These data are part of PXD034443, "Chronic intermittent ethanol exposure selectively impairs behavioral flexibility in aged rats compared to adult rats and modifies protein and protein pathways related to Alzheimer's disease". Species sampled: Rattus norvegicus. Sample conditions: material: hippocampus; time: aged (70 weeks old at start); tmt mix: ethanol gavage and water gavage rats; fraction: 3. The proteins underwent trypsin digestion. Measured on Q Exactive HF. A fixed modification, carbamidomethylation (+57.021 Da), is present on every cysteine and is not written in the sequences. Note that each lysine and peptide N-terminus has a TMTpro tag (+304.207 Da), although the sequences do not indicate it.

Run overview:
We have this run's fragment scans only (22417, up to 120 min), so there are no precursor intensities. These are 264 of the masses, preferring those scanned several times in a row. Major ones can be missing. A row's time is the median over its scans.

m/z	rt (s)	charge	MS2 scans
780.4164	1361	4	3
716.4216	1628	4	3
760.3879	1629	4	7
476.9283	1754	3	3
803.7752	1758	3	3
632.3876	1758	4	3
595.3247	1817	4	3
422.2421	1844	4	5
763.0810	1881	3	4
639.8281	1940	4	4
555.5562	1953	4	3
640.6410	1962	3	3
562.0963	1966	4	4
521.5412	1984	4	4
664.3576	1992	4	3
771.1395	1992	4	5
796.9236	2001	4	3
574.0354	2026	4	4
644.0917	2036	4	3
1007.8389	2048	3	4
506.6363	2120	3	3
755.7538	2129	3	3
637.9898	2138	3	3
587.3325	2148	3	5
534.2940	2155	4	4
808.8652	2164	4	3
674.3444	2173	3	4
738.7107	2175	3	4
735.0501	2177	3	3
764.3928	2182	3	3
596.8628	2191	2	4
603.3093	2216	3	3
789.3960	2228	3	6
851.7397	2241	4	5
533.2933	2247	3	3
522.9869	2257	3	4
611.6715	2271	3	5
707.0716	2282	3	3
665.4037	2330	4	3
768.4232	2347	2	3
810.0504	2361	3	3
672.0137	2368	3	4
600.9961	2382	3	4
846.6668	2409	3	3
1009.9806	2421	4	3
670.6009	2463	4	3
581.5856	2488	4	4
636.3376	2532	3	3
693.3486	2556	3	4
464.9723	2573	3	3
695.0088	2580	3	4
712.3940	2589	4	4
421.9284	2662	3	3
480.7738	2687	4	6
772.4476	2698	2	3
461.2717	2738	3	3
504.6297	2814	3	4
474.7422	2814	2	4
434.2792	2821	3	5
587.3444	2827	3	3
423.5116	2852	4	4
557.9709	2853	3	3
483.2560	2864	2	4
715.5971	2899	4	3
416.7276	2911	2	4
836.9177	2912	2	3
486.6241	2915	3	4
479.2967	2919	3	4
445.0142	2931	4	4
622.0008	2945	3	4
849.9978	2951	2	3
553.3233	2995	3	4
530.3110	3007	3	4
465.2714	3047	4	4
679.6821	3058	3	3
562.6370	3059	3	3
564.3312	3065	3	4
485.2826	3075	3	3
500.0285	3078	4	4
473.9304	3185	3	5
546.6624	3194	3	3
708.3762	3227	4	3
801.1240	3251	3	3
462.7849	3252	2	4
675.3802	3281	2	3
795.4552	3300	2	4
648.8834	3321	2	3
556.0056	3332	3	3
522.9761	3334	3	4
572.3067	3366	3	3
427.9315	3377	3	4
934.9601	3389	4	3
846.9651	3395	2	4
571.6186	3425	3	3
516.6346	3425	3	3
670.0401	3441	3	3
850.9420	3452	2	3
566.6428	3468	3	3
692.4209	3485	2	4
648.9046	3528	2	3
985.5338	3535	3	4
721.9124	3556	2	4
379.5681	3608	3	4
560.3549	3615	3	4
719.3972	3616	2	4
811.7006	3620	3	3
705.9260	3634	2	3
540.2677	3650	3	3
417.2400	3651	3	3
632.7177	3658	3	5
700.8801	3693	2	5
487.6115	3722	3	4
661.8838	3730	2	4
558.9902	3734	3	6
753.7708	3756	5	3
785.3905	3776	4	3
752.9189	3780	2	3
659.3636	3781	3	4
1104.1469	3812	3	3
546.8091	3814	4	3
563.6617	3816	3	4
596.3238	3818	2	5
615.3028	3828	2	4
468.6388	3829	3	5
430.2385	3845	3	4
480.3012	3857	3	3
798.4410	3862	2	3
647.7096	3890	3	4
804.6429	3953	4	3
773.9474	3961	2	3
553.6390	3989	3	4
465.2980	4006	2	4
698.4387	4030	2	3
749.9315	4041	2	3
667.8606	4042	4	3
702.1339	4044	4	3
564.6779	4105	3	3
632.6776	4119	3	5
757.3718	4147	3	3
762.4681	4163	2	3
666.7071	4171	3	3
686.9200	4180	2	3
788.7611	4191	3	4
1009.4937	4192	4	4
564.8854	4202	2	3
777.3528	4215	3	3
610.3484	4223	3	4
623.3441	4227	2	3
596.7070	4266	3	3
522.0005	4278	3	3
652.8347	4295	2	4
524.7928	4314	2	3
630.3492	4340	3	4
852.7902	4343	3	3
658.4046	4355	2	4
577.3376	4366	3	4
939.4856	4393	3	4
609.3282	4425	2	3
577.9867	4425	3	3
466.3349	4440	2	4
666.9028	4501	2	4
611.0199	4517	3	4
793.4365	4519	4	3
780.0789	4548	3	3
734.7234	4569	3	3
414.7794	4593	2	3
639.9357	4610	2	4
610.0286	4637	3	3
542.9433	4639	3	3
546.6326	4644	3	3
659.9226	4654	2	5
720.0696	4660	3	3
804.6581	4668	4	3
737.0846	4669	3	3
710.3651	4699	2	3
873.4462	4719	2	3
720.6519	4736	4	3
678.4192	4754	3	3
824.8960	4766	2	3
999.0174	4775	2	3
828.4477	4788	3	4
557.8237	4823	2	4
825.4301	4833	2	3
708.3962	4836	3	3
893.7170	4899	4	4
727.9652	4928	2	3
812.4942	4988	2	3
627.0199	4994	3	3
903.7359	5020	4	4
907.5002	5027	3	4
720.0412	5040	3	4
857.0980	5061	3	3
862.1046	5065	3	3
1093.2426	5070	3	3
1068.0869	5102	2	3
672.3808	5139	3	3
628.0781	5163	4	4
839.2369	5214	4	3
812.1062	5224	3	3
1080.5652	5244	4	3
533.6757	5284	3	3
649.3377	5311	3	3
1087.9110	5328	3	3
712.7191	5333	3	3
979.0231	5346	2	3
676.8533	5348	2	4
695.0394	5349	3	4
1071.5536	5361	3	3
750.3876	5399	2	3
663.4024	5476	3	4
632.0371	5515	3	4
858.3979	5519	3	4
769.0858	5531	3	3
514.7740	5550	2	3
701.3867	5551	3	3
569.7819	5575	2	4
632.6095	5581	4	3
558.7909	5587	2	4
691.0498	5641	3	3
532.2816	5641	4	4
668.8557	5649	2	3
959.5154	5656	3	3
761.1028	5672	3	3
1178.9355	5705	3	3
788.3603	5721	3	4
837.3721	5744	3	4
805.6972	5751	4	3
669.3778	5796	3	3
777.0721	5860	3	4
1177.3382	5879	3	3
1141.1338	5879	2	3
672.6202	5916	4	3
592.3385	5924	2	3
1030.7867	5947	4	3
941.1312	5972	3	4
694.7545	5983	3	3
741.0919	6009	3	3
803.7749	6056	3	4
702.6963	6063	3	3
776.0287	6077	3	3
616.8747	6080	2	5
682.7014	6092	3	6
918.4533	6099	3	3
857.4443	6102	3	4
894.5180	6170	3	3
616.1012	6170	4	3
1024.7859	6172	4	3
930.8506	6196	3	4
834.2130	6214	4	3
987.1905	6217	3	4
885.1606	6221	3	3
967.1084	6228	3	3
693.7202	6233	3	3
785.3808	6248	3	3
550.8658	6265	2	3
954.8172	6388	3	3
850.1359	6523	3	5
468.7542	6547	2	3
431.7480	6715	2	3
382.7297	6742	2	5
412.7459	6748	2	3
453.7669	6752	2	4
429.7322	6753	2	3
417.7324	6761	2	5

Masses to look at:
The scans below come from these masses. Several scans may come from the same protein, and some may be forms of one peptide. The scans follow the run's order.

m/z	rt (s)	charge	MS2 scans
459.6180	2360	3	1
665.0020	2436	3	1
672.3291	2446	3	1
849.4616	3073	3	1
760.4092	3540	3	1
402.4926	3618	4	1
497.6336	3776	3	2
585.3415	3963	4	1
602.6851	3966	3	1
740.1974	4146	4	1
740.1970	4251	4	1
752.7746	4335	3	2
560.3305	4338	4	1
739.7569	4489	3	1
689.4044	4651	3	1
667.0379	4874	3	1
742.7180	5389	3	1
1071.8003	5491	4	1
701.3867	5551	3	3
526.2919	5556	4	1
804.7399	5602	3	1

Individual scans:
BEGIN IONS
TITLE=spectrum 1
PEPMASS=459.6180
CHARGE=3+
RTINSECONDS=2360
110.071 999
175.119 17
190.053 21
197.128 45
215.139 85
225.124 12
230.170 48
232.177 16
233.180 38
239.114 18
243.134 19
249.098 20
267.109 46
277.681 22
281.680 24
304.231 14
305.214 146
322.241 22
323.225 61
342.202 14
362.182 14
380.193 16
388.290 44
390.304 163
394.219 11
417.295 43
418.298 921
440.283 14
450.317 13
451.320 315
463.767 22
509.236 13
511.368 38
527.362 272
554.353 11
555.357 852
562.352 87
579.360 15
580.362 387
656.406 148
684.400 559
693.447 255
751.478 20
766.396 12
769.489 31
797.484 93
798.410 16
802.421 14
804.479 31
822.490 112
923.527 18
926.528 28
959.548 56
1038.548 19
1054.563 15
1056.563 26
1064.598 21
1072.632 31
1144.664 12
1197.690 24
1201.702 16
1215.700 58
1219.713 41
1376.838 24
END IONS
Best candidate: unassigned

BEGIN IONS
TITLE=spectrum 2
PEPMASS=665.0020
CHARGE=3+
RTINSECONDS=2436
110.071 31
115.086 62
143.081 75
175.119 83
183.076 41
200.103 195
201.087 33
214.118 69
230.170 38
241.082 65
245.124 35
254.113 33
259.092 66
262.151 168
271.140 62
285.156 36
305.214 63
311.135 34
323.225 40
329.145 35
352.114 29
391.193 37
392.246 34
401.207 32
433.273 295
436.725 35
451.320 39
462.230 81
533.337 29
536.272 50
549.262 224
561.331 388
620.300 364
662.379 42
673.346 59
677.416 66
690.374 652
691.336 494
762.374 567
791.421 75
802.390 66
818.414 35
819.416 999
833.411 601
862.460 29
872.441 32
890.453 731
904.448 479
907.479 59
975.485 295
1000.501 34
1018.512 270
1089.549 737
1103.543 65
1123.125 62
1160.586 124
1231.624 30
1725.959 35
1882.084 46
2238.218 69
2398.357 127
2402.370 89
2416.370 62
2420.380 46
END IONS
Best candidate: QQEEAQAAAAAASAESR
Match probability: 99%
Close rivals: n/a
Source protein: Sodium channel protein type 2 subunit alpha (Scn2a, P04775)
Peak identities:
b_4+	819.416
b_7+	1089.549
b_5+	890.453
b_3+	690.374
y_9+	833.411
y_8+	762.374
y_7+	691.336
y_10+	904.448
b_2+	561.331
y_6+	620.300
b_1+	433.273
y_11+	975.485
b_6+	1018.512
y_5+	549.262
AQ internal	200.103
y_2+	262.151
b_8+	1160.586
y_1+	175.119
y_4+	462.230
AA internal	143.081
a_4+	791.421
AAA internal	214.118
EE internal	259.092
b_4-NH3+	802.390
y_12+	1103.543
EE-H2O internal	241.082
whole tag	305.214
AA-CO internal	115.086
AQA internal	271.140
b_3-NH3+	673.346
a_3+	662.379
EA-H2O internal	183.076
y_3+	391.193
AAAA internal	285.156
y_2-NH3+	245.124
EAQ internal	329.145
b_6-H2O+	1000.501
EAQ-H2O internal	311.135
EA internal	201.087
b_5-H2O+	872.441
b_9+	1231.624
a_2+	533.337
a_5+	862.460

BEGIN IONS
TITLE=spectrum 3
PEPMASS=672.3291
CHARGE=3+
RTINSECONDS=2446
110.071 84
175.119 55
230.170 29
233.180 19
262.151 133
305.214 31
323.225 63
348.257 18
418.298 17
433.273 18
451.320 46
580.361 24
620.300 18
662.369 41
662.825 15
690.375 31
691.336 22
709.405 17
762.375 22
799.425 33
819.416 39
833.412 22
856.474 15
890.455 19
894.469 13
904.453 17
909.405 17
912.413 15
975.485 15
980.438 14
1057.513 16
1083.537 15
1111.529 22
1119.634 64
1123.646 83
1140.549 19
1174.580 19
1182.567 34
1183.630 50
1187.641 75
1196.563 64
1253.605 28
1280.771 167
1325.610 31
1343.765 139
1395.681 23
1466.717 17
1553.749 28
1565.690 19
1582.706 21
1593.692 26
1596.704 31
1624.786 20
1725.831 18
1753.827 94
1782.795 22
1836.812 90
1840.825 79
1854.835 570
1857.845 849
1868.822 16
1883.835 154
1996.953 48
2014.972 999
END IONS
Best candidate: unknown

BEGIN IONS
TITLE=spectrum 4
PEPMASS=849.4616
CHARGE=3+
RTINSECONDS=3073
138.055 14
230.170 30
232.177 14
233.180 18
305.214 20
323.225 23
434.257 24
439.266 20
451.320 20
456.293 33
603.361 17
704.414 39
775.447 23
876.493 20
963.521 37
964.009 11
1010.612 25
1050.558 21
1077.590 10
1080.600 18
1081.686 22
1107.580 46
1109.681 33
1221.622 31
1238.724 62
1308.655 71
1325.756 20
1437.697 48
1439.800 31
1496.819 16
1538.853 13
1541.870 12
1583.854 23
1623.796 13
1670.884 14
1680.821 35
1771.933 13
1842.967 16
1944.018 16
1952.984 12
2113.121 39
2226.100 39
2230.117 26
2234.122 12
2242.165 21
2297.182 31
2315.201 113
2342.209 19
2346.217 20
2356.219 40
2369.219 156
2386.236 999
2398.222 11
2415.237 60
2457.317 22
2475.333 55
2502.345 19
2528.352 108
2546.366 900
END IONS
Best candidate: EKGSVESNGSSTATFPLRA
Match probability: 99%
Close rivals: n/a
Source protein: Neural cell adhesion molecule L1-like protein (Chl1, M0RC17)
Peak identities:
precursor+	2546.366
y_13+	1308.655
b_6+	1238.724
y_14+	1437.697
y_11+	1107.580
y_6+	704.414
y_18+	2113.121
y_9+	963.521
y_17+	1680.821
b_5+	1109.681
y_4+	456.293
b_8+	1439.800
y_12+	1221.622
b_4+	1010.612
b_1+	434.257
y_7+	775.447
b_10+	1583.854
a_5+	1081.686
b_18+	2457.317
y_10+	1050.558
whole tag	305.214
y_8+	876.493
b_7+	1325.756
y_4-NH3+	439.266
y_5+	603.361
b_9+	1496.819
b_14+	1944.018
b_13+	1842.967
b_11+	1670.884
y_16+	1623.796
b_12+	1771.933

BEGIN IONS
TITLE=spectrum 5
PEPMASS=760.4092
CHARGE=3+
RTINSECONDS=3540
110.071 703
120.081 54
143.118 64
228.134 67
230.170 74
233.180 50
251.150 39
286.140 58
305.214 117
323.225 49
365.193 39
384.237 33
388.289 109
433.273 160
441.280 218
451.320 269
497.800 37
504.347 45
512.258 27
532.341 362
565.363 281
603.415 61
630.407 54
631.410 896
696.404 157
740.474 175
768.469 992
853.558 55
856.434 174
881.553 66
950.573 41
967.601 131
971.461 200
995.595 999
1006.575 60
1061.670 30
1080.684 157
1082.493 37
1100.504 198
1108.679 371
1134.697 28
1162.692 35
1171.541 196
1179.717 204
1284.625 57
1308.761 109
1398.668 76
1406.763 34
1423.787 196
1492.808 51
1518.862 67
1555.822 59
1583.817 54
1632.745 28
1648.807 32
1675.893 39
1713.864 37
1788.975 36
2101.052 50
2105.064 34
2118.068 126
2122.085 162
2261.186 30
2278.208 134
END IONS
Best candidate: QVVHLNLAEDCMNK
Match probability: 99%
Close rivals: n/a
Source protein: Syntaxin binding protein 3 (Stxbp3, Q99PV2)
Peak identities:
b_6+	995.595
b_4+	768.469
b_3+	631.410
immonium H	110.071
b_7+	1108.679
b_2+	532.341
y_2+	565.363
y_1+	451.320
b_5++	441.280
b_8+	1179.717
y_5+	971.461
y_6+	1100.504
b_10+	1423.787
y_7+	1171.541
a_4+	740.474
y_4+	856.434
b_1+	433.273
y_3+	696.404
a_7+	1080.684
a_6+	967.601
whole tag	305.214
b_9+	1308.761
y_9+	1398.668
LN internal	228.134
b_5+	881.553
a_3+	603.415
a_11+	1555.822
y_8+	1284.625
a_5+	853.558
b_11+	1583.817
a_2+	504.347
HLN internal	365.193
HL internal	251.150
y_6-H2O+	1082.493
b_8-NH3+	1162.692
b_10-NH3+	1406.763
y_11+	1648.807

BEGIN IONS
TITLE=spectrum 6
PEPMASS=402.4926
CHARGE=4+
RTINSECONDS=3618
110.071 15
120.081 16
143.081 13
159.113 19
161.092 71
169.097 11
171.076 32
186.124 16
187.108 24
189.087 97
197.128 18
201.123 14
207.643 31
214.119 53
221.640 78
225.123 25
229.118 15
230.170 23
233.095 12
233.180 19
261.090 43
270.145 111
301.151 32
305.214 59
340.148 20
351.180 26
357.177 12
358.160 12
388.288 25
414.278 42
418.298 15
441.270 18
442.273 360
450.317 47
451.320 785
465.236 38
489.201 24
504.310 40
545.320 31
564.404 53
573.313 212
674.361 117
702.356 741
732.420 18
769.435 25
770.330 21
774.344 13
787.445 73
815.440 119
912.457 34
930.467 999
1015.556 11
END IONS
Best candidate: HMEIDIIK
Match probability: 99%
Close rivals: n/a
Source protein: Similar to Vacuolar protein sorting 26 homolog (VPS26 protein homolog), isoform CRA_a (Vps26b, M0R4K2)
Peak identities:
b_5+	930.467
y_1+	451.320
b_3+	702.356
b_1+	442.273
b_2+	573.313
b_4+	815.440
a_3+	674.361
b_1++	221.640
a_4+	787.445
whole tag	305.214
y_2+	564.404
ME internal	261.090
a_1+	414.278
b_5-H2O+	912.457
a_2+	545.320
MEID internal	489.201
EID-H2O internal	340.148
immonium H	110.071
ID internal	229.118
ID-CO internal	201.123
ME-CO internal	233.095
EID internal	358.160

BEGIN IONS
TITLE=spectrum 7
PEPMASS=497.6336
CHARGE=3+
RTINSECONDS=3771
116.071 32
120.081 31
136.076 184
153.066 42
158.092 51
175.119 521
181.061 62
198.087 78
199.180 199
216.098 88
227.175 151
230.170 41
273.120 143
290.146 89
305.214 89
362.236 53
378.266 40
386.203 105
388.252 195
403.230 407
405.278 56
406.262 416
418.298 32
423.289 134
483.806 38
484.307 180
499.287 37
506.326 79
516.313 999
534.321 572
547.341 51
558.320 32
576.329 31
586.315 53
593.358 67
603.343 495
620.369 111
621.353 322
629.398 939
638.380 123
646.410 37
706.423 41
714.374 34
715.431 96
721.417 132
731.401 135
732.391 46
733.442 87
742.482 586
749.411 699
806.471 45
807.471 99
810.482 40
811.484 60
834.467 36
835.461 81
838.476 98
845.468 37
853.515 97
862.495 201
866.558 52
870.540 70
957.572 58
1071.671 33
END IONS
Best candidate: TQSQLLIIDR
Match probability: 99%
Close rivals: n/a
Source protein: Syntaxin binding protein 3 (Stxbp3, Q99PV2)
Peak identities:
y_4+	516.313
y_5+	629.398
b_4+	749.411
y_6+	742.482
b_2+	534.321
y_1+	175.119
b_3-H2O+	603.343
b_1+	406.262
y_3+	403.230
b_3+	621.353
b_5+	862.495
LL-CO internal	199.180
LL internal	227.175
y_2-NH3+	273.120
b_4-H2O+	731.401
a_4+	721.417
y_3-NH3+	386.203
y_7-NH3+	853.515
y_2+	290.146
whole tag	305.214
QS internal	216.098
a_2+	506.326
QS-H2O internal	198.087
y_7+	870.540
a_3+	593.358
y_8+	957.572
y_1-NH3+	158.092
b_4-NH3+	732.391
a_1+	378.266
y_4-NH3+	499.287
b_5-NH3+	845.468

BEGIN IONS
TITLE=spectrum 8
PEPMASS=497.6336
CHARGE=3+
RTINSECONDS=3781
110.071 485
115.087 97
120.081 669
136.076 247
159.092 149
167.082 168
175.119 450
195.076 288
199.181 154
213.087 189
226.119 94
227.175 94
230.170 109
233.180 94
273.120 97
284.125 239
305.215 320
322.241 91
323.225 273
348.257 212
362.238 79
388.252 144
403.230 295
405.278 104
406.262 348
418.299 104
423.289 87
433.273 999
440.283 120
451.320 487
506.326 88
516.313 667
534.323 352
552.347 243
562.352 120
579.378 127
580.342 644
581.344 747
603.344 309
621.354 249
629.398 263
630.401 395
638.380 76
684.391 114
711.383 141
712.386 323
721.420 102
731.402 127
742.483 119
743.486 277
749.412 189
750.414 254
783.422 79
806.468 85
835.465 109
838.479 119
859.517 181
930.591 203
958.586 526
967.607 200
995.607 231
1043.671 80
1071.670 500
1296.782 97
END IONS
Same precursor as scan 7 and at about the same time. Recurring here: that scan's b_2+, b_3+, b_4+, y_1+, y_3+, y_4+, y_5+ and y_6+.
Best candidate: TQSQLLIIDR
Match probability: 99%
Close rivals: n/a
Source protein: Syntaxin binding protein 3 (Stxbp3, Q99PV2)
Peak identities:
y_4+	516.313
y_1+	175.119
b_2+	534.323
b_1+	406.262
whole tag	305.215
b_3-H2O+	603.344
y_3+	403.230
y_5+	629.398
b_3+	621.354
b_4+	749.412
b_4-H2O+	731.402
y_6+	742.483
a_4+	721.420
y_2-NH3+	273.120
a_2+	506.326

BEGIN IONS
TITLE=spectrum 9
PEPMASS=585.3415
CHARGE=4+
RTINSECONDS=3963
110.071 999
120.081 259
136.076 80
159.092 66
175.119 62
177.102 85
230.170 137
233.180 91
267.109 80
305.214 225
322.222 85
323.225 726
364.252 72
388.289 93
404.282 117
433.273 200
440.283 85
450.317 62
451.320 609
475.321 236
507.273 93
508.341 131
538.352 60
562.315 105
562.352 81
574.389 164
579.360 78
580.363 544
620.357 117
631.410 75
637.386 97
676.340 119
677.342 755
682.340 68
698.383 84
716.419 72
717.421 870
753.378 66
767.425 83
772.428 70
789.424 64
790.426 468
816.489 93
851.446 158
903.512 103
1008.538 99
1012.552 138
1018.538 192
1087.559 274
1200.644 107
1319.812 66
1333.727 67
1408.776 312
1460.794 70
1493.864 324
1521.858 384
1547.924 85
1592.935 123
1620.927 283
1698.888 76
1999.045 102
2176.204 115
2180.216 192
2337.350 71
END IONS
Best candidate: not identified

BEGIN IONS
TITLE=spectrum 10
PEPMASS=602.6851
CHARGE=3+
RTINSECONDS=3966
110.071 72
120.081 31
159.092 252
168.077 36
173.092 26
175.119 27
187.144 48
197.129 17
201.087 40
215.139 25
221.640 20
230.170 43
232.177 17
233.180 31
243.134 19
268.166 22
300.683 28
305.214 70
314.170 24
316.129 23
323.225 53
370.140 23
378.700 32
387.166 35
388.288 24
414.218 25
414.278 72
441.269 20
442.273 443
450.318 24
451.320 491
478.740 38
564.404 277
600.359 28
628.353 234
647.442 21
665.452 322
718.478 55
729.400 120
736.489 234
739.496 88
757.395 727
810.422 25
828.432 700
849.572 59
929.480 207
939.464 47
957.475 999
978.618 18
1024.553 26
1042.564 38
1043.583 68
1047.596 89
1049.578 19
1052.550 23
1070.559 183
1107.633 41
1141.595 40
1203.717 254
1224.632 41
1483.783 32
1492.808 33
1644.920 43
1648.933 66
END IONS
Best candidate: HWEAELATLK
Match probability: 99%
Close rivals: n/a
Source protein: Homer protein homolog 1 (Homer1, Q9Z214)
Peak identities:
b_5+	957.475
b_3+	757.395
b_4+	828.432
y_1+	451.320
b_1+	442.273
y_3+	665.452
y_2+	564.404
immonium W	159.092
y_4+	736.489
b_2+	628.353
a_5+	929.480
b_6+	1070.559
a_3+	729.400
a_1+	414.278
immonium H	110.071
whole tag	305.214
y_5+	849.572
y_4-H2O+	718.478
TL-CO internal	187.144
b_5-H2O+	939.464
b_8-H2O+	1224.632
b_7+	1141.595
EA internal	201.087
a_6+	1042.564
WEA internal	387.166
a_2+	600.359
AT internal	173.092
TL internal	215.139
b_4-H2O+	810.422
AEL internal	314.170
b_6-H2O+	1052.550
WE internal	316.129
y_3-H2O+	647.442
b_1++	221.640
EL internal	243.134
y_6+	978.618
TL-H2O internal	197.129

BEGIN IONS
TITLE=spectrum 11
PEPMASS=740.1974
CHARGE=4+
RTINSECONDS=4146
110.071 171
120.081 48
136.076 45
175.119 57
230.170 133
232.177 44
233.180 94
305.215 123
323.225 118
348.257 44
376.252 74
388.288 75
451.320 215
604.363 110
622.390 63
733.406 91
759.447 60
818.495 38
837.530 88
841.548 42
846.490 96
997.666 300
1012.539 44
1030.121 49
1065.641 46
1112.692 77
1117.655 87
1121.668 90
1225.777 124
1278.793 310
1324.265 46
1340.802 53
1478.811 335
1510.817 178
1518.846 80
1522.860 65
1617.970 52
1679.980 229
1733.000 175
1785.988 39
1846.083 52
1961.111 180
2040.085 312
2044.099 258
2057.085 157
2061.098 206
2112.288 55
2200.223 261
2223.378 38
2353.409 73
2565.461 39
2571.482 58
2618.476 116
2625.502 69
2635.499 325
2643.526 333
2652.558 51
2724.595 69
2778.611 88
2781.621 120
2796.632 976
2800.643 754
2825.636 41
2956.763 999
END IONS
Best candidate: ALDEIKPLEDLN(deam)NKK
Match probability: 98%
Close rivals: n/a
Source protein: Sodium channel protein type 2 subunit alpha (Scn2a, P04775)
Peak identities:
b_6+	1278.793
y_3+	997.666
y_9+	1679.980
y_1+	451.320
b_12+	1961.111
b_10+	1733.000
y_5+	1225.777
whole tag	305.215
b_3+	604.363
b_5+	846.490
b_4+	733.406
y_4+	1112.692
b_1+	376.252
y_10+	2112.288
y_6+	1340.802
b_9+	1617.970
b_11+	1846.083
a_1+	348.257
a_5+	818.495

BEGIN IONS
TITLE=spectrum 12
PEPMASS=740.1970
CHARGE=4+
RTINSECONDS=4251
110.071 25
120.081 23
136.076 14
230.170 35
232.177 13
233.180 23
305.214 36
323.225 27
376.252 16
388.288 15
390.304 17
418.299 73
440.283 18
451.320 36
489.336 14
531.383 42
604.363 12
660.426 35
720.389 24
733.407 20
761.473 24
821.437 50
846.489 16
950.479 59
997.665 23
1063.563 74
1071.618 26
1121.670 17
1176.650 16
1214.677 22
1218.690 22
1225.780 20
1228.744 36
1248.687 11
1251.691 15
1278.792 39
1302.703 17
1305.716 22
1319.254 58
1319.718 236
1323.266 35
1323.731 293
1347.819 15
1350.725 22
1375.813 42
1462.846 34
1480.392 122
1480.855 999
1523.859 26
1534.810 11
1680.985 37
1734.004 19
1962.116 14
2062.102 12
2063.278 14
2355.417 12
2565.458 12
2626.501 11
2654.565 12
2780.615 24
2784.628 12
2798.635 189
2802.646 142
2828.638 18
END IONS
Same precursor as scan 11, but 2 min later. The peaks in common include that scan's b_1+, b_3+, b_4+, b_5+, b_6+, y_1+, y_3+ and y_5+.
Best candidate: ALDEIKPLEDLN(deam)NKK
Match probability: 85%
Close rivals: n/a
Source protein: Sodium channel protein type 2 subunit alpha (Scn2a, P04775)
Peak identities:
b_6+	1278.792
y_1+	451.320
whole tag	305.214
y_3+	997.665
y_5+	1225.780
b_4+	733.407
b_1+	376.252
b_5+	846.489
b_2+	489.336
b_3+	604.363

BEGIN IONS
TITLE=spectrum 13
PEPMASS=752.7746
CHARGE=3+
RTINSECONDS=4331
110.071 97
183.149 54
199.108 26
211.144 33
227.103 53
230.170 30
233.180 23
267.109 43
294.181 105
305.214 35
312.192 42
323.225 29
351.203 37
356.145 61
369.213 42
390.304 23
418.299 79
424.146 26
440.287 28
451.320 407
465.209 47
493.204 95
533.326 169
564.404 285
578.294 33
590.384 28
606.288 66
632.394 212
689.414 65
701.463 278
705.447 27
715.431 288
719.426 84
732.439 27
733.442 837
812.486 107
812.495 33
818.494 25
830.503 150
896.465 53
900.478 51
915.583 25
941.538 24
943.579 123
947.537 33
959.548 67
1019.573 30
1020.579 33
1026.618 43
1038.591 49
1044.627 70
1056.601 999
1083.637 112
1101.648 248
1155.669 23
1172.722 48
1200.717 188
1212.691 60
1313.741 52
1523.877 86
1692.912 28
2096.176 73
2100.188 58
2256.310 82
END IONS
Best candidate: LDVTPLTGVPEEHIK
Match probability: 99%
Close rivals: n/a
Source protein: NADH dehydrogenase [ubiquinone] iron-sulfur protein 4, mitochondrial (Ndufs4, Q5XIF3)
Peak identities:
y_6+	1056.601
b_4+	733.442
y_1+	451.320
b_4-H2O+	715.431
y_2+	564.404
y_3+	701.463
b_8+	1101.648
b_3+	632.394
b_9+	1200.717
b_2+	533.326
b_6+	943.579
b_8-H2O+	1083.637
b_5-H2O+	812.486
TPL-H2O internal	294.181
immonium H	110.071
PEEH internal	493.204
y_11+	1523.877
precursor+	2256.310
b_1+	418.299
b_7+	1044.627
y_5+	959.548
PEEHI internal	606.288
PEE internal	356.145
y_8+	1212.691
PL-CO internal	183.149
PE internal	227.103
y_9+	1313.741
y_6-H2O+	1038.591
a_9+	1172.722
b_7-H2O+	1026.618
EH internal	267.109
TPL internal	312.192
PLTG internal	369.213
whole tag	305.214
PL internal	211.144
y_4-H2O+	812.495
b_13+	1692.912
a_4+	705.447
TP internal	199.108
a_6+	915.583
y_5-H2O+	941.538
a_1+	390.304
y_7+	1155.669

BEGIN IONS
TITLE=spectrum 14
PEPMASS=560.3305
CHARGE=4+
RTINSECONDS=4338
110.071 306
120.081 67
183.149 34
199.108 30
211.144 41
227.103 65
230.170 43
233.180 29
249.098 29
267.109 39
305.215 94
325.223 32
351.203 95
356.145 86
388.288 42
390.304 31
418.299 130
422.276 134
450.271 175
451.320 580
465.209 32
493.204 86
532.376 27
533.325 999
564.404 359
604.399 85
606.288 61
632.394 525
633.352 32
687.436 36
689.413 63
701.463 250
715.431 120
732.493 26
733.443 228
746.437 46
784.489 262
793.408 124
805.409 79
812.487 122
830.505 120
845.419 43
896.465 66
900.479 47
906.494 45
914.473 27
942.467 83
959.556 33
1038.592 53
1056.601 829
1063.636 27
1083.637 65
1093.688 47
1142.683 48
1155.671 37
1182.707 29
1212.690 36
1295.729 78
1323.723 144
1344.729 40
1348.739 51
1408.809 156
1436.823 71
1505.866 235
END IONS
Relative to scan 13, the neutral mass is about 18.01 Da lighter. The peaks in common include scan 13's b_4+, y_1+, y_2+, y_3+, y_5+, y_6+, y_7+ and y_8+. Moved by the same mass: that scan's b_8+ to 1083.637, b_9+ to 1182.707, y_9+ to 1295.729, y_11+ to 1505.866.
Best candidate: LDVTPLT(-h2o)GVPEEHIK
Match probability: 85%
Close rivals: n/a
Source protein: NADH dehydrogenase [ubiquinone] iron-sulfur protein 4, mitochondrial (Ndufs4, Q5XIF3)
Peak identities:
b_2+	533.325
y_6+	1056.601
y_1+	451.320
b_3+	632.394
y_2+	564.404
immonium H	110.071
y_3+	701.463
y_11+	1505.866
b_4+	733.443
PLT(-h2o)GV internal	450.271
b_11+	1408.809
b_1+	418.299
b_5-H2O+	812.487
b_4-H2O+	715.431
PLT(-h2o)G internal	351.203
whole tag	305.215
PEE internal	356.145
PEEH internal	493.204
a_3+	604.399
y_9+	1295.729
b_8+	1083.637
PE internal	227.103
PEEHI internal	606.288
y_6-H2O+	1038.592
PL internal	211.144
EH internal	267.109
y_7+	1155.671
y_8+	1212.690
PL-CO internal	183.149
y_5+	959.556
a_1+	390.304
TP internal	199.108
b_9+	1182.707
EH-H2O internal	249.098

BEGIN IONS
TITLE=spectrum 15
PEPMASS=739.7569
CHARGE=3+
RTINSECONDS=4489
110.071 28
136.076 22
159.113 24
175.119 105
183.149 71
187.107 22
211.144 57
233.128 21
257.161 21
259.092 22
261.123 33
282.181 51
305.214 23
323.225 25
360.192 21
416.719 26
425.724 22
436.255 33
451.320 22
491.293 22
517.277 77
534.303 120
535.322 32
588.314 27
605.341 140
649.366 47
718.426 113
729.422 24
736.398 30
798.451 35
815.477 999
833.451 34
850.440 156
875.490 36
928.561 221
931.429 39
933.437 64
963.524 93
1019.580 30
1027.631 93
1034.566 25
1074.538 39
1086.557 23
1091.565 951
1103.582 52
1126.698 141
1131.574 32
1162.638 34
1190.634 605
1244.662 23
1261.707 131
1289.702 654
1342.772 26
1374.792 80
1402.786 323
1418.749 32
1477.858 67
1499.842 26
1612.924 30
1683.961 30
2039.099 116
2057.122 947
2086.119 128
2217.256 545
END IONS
Best candidate: VRGEETDVVLPLAPYVR
Match probability: 99%
Close rivals: n/a
Source protein: Neural cell adhesion molecule L1-like protein (Chl1, M0RC17)
Peak identities:
y_7+	815.477
b_7+	1091.565
b_9+	1289.702
b_8+	1190.634
precursor+	2217.256
b_10+	1402.786
y_8+	928.561
y_10+	1126.698
y_5+	605.341
a_9+	1261.707
y_4+	534.303
y_6+	718.426
y_1+	175.119
y_9+	1027.631
a_10+	1374.792
y_4-NH3+	517.277
LP-CO internal	183.149
LP internal	211.144
PLA internal	282.181
b_7-NH3+	1074.538
b_5+	875.490
y_7-NH3+	798.451
a_8+	1162.638
PY internal	261.123
b_12+	1612.924
b_13+	1683.961
y_5-NH3+	588.314
b_11+	1499.842
y_12+	1342.772
b_4-NH3+	729.422
whole tag	305.214
EE internal	259.092
immonium Y	136.076
PYV internal	360.192
PY-CO internal	233.128
y_2-NH3+	257.161

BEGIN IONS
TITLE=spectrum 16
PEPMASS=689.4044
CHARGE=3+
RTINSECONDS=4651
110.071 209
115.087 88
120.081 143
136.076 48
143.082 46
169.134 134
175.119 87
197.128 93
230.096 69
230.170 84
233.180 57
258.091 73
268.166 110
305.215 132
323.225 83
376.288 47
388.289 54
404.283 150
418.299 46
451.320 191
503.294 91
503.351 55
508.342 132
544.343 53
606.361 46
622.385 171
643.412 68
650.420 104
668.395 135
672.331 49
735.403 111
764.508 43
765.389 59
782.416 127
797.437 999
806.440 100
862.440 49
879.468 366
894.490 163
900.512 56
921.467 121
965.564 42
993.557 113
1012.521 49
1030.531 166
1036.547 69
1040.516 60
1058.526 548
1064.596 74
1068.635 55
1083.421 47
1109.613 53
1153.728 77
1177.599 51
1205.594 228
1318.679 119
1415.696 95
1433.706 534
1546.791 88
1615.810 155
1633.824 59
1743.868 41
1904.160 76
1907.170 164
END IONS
Best candidate: SLDLSTDPVLAAQK
Match probability: 60%
Close rivals: n/a
Source protein: Angiotensinogen (Agt, P01015), if the peptide is right
Peak identities:
y_1+	451.320
whole tag	305.215
y_3+	650.420
b_7+	1036.547

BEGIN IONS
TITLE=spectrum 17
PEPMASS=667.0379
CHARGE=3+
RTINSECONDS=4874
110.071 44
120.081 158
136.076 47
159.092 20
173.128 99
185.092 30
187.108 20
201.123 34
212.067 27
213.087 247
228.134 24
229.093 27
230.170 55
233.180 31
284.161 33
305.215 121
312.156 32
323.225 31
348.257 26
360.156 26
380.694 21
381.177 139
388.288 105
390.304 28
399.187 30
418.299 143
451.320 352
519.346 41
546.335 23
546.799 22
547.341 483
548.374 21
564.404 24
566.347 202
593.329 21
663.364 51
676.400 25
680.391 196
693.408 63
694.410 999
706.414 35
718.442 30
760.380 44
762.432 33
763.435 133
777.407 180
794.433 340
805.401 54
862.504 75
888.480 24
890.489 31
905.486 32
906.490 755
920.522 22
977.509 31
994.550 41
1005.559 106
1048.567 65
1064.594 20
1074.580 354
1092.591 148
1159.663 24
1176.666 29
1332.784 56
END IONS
Best candidate: LEFPDVSINNDK
Match probability: 99%
Close rivals: n/a
Source protein: Basement membrane-specific heparan sulfate proteoglycan core protein (Lama1, D4A409)
Peak identities:
b_3+	694.410
b_5+	906.490
b_2+	547.341
b_7-H2O+	1074.580
y_1+	451.320
y_4+	794.433
PD internal	213.087
y_2+	566.347
y_3+	680.391
y_4-NH3+	777.407
immonium F	120.081
b_7+	1092.591
b_1+	418.299
whole tag	305.215
b_6+	1005.559
SI-CO internal	173.128
y_3-NH3+	663.364
y_6+	994.550
a_2+	519.346
SI internal	201.123
PDV internal	312.156
y_5-NH3+	890.489
PD-CO internal	185.092
PDVS internal	399.187
a_1+	390.304
NN internal	229.093
FPD internal	360.156
b_3-H2O+	676.400
IN internal	228.134
b_5-H2O+	888.480
a_7+	1064.594
VS internal	187.108

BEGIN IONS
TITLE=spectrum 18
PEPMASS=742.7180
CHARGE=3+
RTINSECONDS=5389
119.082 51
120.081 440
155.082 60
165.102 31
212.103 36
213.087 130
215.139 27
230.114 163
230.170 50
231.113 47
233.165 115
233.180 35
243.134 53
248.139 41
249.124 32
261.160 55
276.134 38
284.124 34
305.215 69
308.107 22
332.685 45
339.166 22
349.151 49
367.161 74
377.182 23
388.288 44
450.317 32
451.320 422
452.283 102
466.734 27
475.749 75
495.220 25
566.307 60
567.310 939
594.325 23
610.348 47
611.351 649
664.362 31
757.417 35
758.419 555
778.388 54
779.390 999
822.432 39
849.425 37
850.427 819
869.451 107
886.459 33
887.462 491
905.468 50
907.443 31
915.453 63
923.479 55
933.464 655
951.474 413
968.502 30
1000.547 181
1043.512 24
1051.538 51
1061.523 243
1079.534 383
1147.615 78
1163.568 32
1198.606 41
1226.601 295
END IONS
Best candidate: FDPDATQFIEFCK
Match probability: 99%
Close rivals: n/a
Source protein: Sodium channel protein type 2 subunit alpha (Scn2a, P04775) (or a close relative)
Peak identities:
b_4+	779.390
b_2+	567.310
b_5+	850.427
b_6-H2O+	933.464
y_2+	611.351
y_3+	758.419
y_4+	887.462
immonium F	120.081
y_1+	451.320
b_6+	951.474
b_7+	1079.534
b_8+	1226.601
b_7-H2O+	1061.523
y_5+	1000.547
TQ internal	230.114
DP internal	213.087
FI-CO internal	233.165
y_4-H2O+	869.451
b_1+	452.283
y_6+	1147.615
whole tag	305.215
FI internal	261.160
a_6+	923.479
IE internal	243.134
a_7+	1051.538
QF-CO internal	248.139
a_8+	1198.606
a_5+	822.432
QF internal	276.134
TQ-H2O internal	212.103
PDA internal	284.124
b_3+	664.362
IE-CO internal	215.139
TQF internal	377.182
y_2-NH3+	594.325
FC internal	308.107

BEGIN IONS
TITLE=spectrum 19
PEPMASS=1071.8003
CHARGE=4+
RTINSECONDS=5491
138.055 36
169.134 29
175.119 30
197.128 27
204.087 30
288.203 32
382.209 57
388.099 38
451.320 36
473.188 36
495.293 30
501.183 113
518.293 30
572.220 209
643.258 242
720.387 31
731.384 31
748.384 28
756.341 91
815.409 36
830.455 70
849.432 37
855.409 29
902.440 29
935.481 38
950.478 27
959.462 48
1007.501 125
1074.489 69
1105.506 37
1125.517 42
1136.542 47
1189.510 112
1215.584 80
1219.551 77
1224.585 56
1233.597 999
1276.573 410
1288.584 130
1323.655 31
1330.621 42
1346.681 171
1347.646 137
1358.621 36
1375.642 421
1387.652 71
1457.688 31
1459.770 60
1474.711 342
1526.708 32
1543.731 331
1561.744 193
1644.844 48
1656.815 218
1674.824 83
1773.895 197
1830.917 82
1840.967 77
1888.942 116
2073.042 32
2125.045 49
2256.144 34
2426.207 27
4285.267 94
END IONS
Best candidate: MHSAVDCNGVVSLVGGPSALTSPVGQLLPEGTTTETEIR
Match probability: 99%
Close rivals: n/a
Source protein: Sodium channel protein type 2 subunit alpha (Scn2a, P04775)
Peak identities:
y_11+	1233.597
b_10+	1375.642
b_9+	1276.573
b_11+	1474.711
b_12-H2O+	1543.731
b_13-H2O+	1656.815
b_14+	1773.895
b_12+	1561.744
y_12+	1346.681
a_10+	1347.646
y_9+	1007.501
b_13+	1674.824
b_15+	1830.917
y_11-H2O+	1215.584
b_8+	1219.551
y_17+	1840.967
b_5+	830.455
y_13+	1459.770
PVGQ internal	382.209
b_19-H2O+	2125.045
y_15+	1644.844
y_10+	1136.542
y_7+	849.432
b_7+	1105.506
b_10-NH3+	1358.621
b_20+	2256.144
y_2+	288.203
b_11-NH3+	1457.688
b_4+	731.384
PVGQL internal	495.293
y_1+	175.119
y_4+	518.293
PV-CO internal	169.134
y_6+	748.384
PV internal	197.128
y_8+	950.478
b_22-H2O+	2426.207

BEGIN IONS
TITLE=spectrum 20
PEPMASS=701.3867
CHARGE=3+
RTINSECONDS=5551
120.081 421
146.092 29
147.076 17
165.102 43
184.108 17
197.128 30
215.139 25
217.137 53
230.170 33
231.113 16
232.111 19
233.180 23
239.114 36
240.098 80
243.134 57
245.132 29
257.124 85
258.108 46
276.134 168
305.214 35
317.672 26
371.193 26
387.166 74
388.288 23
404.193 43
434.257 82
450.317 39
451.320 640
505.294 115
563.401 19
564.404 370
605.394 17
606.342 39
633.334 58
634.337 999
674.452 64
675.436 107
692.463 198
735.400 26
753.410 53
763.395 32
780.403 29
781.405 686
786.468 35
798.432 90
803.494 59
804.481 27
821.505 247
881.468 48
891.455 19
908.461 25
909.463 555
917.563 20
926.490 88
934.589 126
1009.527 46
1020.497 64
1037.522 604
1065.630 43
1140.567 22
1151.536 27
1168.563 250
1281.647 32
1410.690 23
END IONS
Best candidate: EAEFQQMLEQLK
Match probability: 99%
Close rivals: n/a
Source protein: Sodium channel protein type 2 subunit alpha (Scn2a, P04775) (or a close relative)
Peak identities:
b_3+	634.337
b_4+	781.405
y_1+	451.320
b_6+	1037.522
b_5+	909.463
immonium F	120.081
y_2+	564.404
b_7+	1168.563
y_4+	821.505
y_3+	692.463
FQ internal	276.134
y_5+	934.589
b_2+	505.294
y_3-NH3+	675.436
QQ internal	257.124
b_1+	434.257
EQ-H2O internal	240.098
b_6-NH3+	1020.497
y_3-H2O+	674.452
y_4-H2O+	803.494
LE internal	243.134
ML-CO internal	217.137
a_4+	753.410
a_5+	881.468
EQ internal	258.108
a_6+	1009.527
y_6+	1065.630
FQQ internal	404.193
a_3+	606.342
whole tag	305.214
b_4-H2O+	763.395
b_8+	1281.647
ML internal	245.132
b_7-NH3+	1151.536
y_4-NH3+	804.481
LEQ internal	371.193
LE-CO internal	215.139
b_9+	1410.690
a_7+	1140.567
y_5-NH3+	917.563
b_5-H2O+	891.455

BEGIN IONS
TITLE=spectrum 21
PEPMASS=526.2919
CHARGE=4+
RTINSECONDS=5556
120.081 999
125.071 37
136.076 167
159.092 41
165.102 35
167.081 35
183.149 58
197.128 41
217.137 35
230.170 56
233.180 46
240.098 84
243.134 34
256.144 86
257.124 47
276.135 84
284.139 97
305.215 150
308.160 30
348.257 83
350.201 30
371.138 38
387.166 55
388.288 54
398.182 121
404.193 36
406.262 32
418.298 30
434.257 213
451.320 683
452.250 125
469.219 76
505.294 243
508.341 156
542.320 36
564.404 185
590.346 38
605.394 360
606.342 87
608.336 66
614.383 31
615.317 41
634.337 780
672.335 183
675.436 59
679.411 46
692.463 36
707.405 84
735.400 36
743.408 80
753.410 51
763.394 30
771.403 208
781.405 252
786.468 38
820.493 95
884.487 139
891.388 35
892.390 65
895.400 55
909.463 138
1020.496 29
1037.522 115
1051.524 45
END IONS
Same neutral mass as scan 20, at another charge and at about the same time. Recurring here: scan 20's b_2+, b_3+, b_4+, b_5+, b_6+, y_1+, y_2+ and y_3+.
Best candidate: EAEFQQMLEQLK
Match probability: 99%
Close rivals: n/a
Source protein: Sodium channel protein type 2 subunit alpha (Scn2a, P04775) (or a close relative)
Peak identities:
immonium F	120.081
b_3+	634.337
y_1+	451.320
b_4+	781.405
b_2+	505.294
b_1+	434.257
y_2+	564.404
whole tag	305.215
b_5+	909.463
b_6+	1037.522
a_3+	606.342
FQ internal	276.135
y_3-NH3+	675.436
a_4+	753.410
QQ internal	257.124
FQQ internal	404.193
y_3+	692.463
LE internal	243.134
a_1+	406.262
b_4-H2O+	763.394
b_6-NH3+	1020.496

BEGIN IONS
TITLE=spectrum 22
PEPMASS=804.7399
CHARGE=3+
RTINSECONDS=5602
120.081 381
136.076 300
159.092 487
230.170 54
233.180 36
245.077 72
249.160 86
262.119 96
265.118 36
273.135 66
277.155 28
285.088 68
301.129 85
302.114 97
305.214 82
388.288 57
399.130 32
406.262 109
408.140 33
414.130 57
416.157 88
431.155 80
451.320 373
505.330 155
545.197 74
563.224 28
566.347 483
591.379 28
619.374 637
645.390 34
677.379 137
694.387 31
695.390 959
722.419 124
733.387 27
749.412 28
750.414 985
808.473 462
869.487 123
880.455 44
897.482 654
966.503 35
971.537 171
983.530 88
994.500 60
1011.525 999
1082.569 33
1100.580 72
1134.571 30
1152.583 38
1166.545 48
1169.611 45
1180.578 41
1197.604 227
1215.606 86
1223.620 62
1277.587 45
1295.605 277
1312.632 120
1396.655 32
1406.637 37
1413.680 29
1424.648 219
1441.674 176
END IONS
Best candidate: TVNMFNWDEYIEDK
Match probability: 99%
Close rivals: n/a
Source protein: Sodium channel protein type 2 subunit alpha (Scn2a, P04775)
Peak identities:
b_6+	1011.525
b_4+	750.414
y_3+	695.390
b_5+	897.482
b_3+	619.374
immonium W	159.092
y_2+	566.347
y_4+	808.473
immonium F	120.081
y_1+	451.320
immonium Y	136.076
b_8-NH3+	1295.605
b_7+	1197.604
b_9-NH3+	1424.648
b_9+	1441.674
y_5+	971.537
b_2+	505.330
y_3-H2O+	677.379
a_4+	722.419
a_5+	869.487
b_8+	1312.632
b_1+	406.262
WD internal	302.114
FN internal	262.119
a_6+	983.530
NWD internal	416.157
YI-CO internal	249.160
y_7+	1215.606
NW internal	301.129
whole tag	305.214
WDE internal	431.155
NWDE internal	545.197
DE internal	245.077
y_6+	1100.580
NW-CO internal	273.135
b_6-NH3+	994.500
a_7+	1169.611
b_5-NH3+	880.455
b_7-NH3+	1180.578
DEY internal	408.140
y_6-H2O+	1082.569
a_9+	1413.680
a_3+	591.379
FNWD internal	563.224
YI internal	277.155
b_4-NH3+	733.387

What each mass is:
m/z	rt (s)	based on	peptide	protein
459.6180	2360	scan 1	not assigned	-
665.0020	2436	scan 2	QQEEAQAAAAAASAESR	Scn2a
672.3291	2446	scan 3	not assigned	-
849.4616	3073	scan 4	EKGSVESNGSSTATFPLRA	Chl1
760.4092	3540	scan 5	QVVHLNLAEDCMNK	Stxbp3
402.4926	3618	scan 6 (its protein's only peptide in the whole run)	HMEIDIIK	Vps26b (rests on one peptide)
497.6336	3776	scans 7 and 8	TQSQLLIIDR	Stxbp3
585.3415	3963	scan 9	not assigned	-
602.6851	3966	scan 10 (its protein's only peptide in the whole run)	HWEAELATLK	Homer1 (rests on one peptide)
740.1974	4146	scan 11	ALDEIKPLEDLN(deam)NKK	Scn2a
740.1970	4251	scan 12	ALDEIKPLEDLN(deam)NKK	Scn2a
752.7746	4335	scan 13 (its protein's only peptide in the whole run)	LDVTPLTGVPEEHIK	Ndufs4 (rests on one peptide)
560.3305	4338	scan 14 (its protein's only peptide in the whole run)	LDVTPLT(-h2o)GVPEEHIK	Ndufs4 (rests on one peptide)
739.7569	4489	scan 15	VRGEETDVVLPLAPYVR	Chl1
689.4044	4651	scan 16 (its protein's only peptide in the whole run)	SLDLSTDPVLAAQK (uncertain)	Agt, if the peptide is right (rests on one peptide)
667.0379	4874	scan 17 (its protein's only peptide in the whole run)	LEFPDVSINNDK	Lama1 (rests on one peptide)
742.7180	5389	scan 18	FDPDATQFIEFCK	Scn2a (or a close relative)
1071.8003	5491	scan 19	MHSAVDCNGVVSLVGGPSALTSPVGQLLPEGTTTETEIR	Scn2a
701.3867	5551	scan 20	EAEFQQMLEQLK	Scn2a (or a close relative)
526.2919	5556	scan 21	EAEFQQMLEQLK	Scn2a (or a close relative)
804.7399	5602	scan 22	TVNMFNWDEYIEDK	Scn2a

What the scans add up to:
- Scans 2, 11, 12, 18, 19, 20, 21 and 22: 6 peptides of Sodium channel protein type 2 subunit alpha (Scn2a, P04775). These scans cover residues 310-323, 443-454, 456-472, 644-682, 1035-1049 and 1805-1817 of its 2005 residues. 2 of the peptides could also come from a close relative.
- Scans 4 and 15: 2 peptides of Neural cell adhesion molecule L1-like protein (Chl1, M0RC17). These scans cover residues 680-696 and 1206-1224 of its 1224 residues.
- Scans 5, 7 and 8: 2 peptides of Syntaxin binding protein 3 (Stxbp3, Q99PV2). These scans cover residues 231-240 and 344-357 of its 593 residues.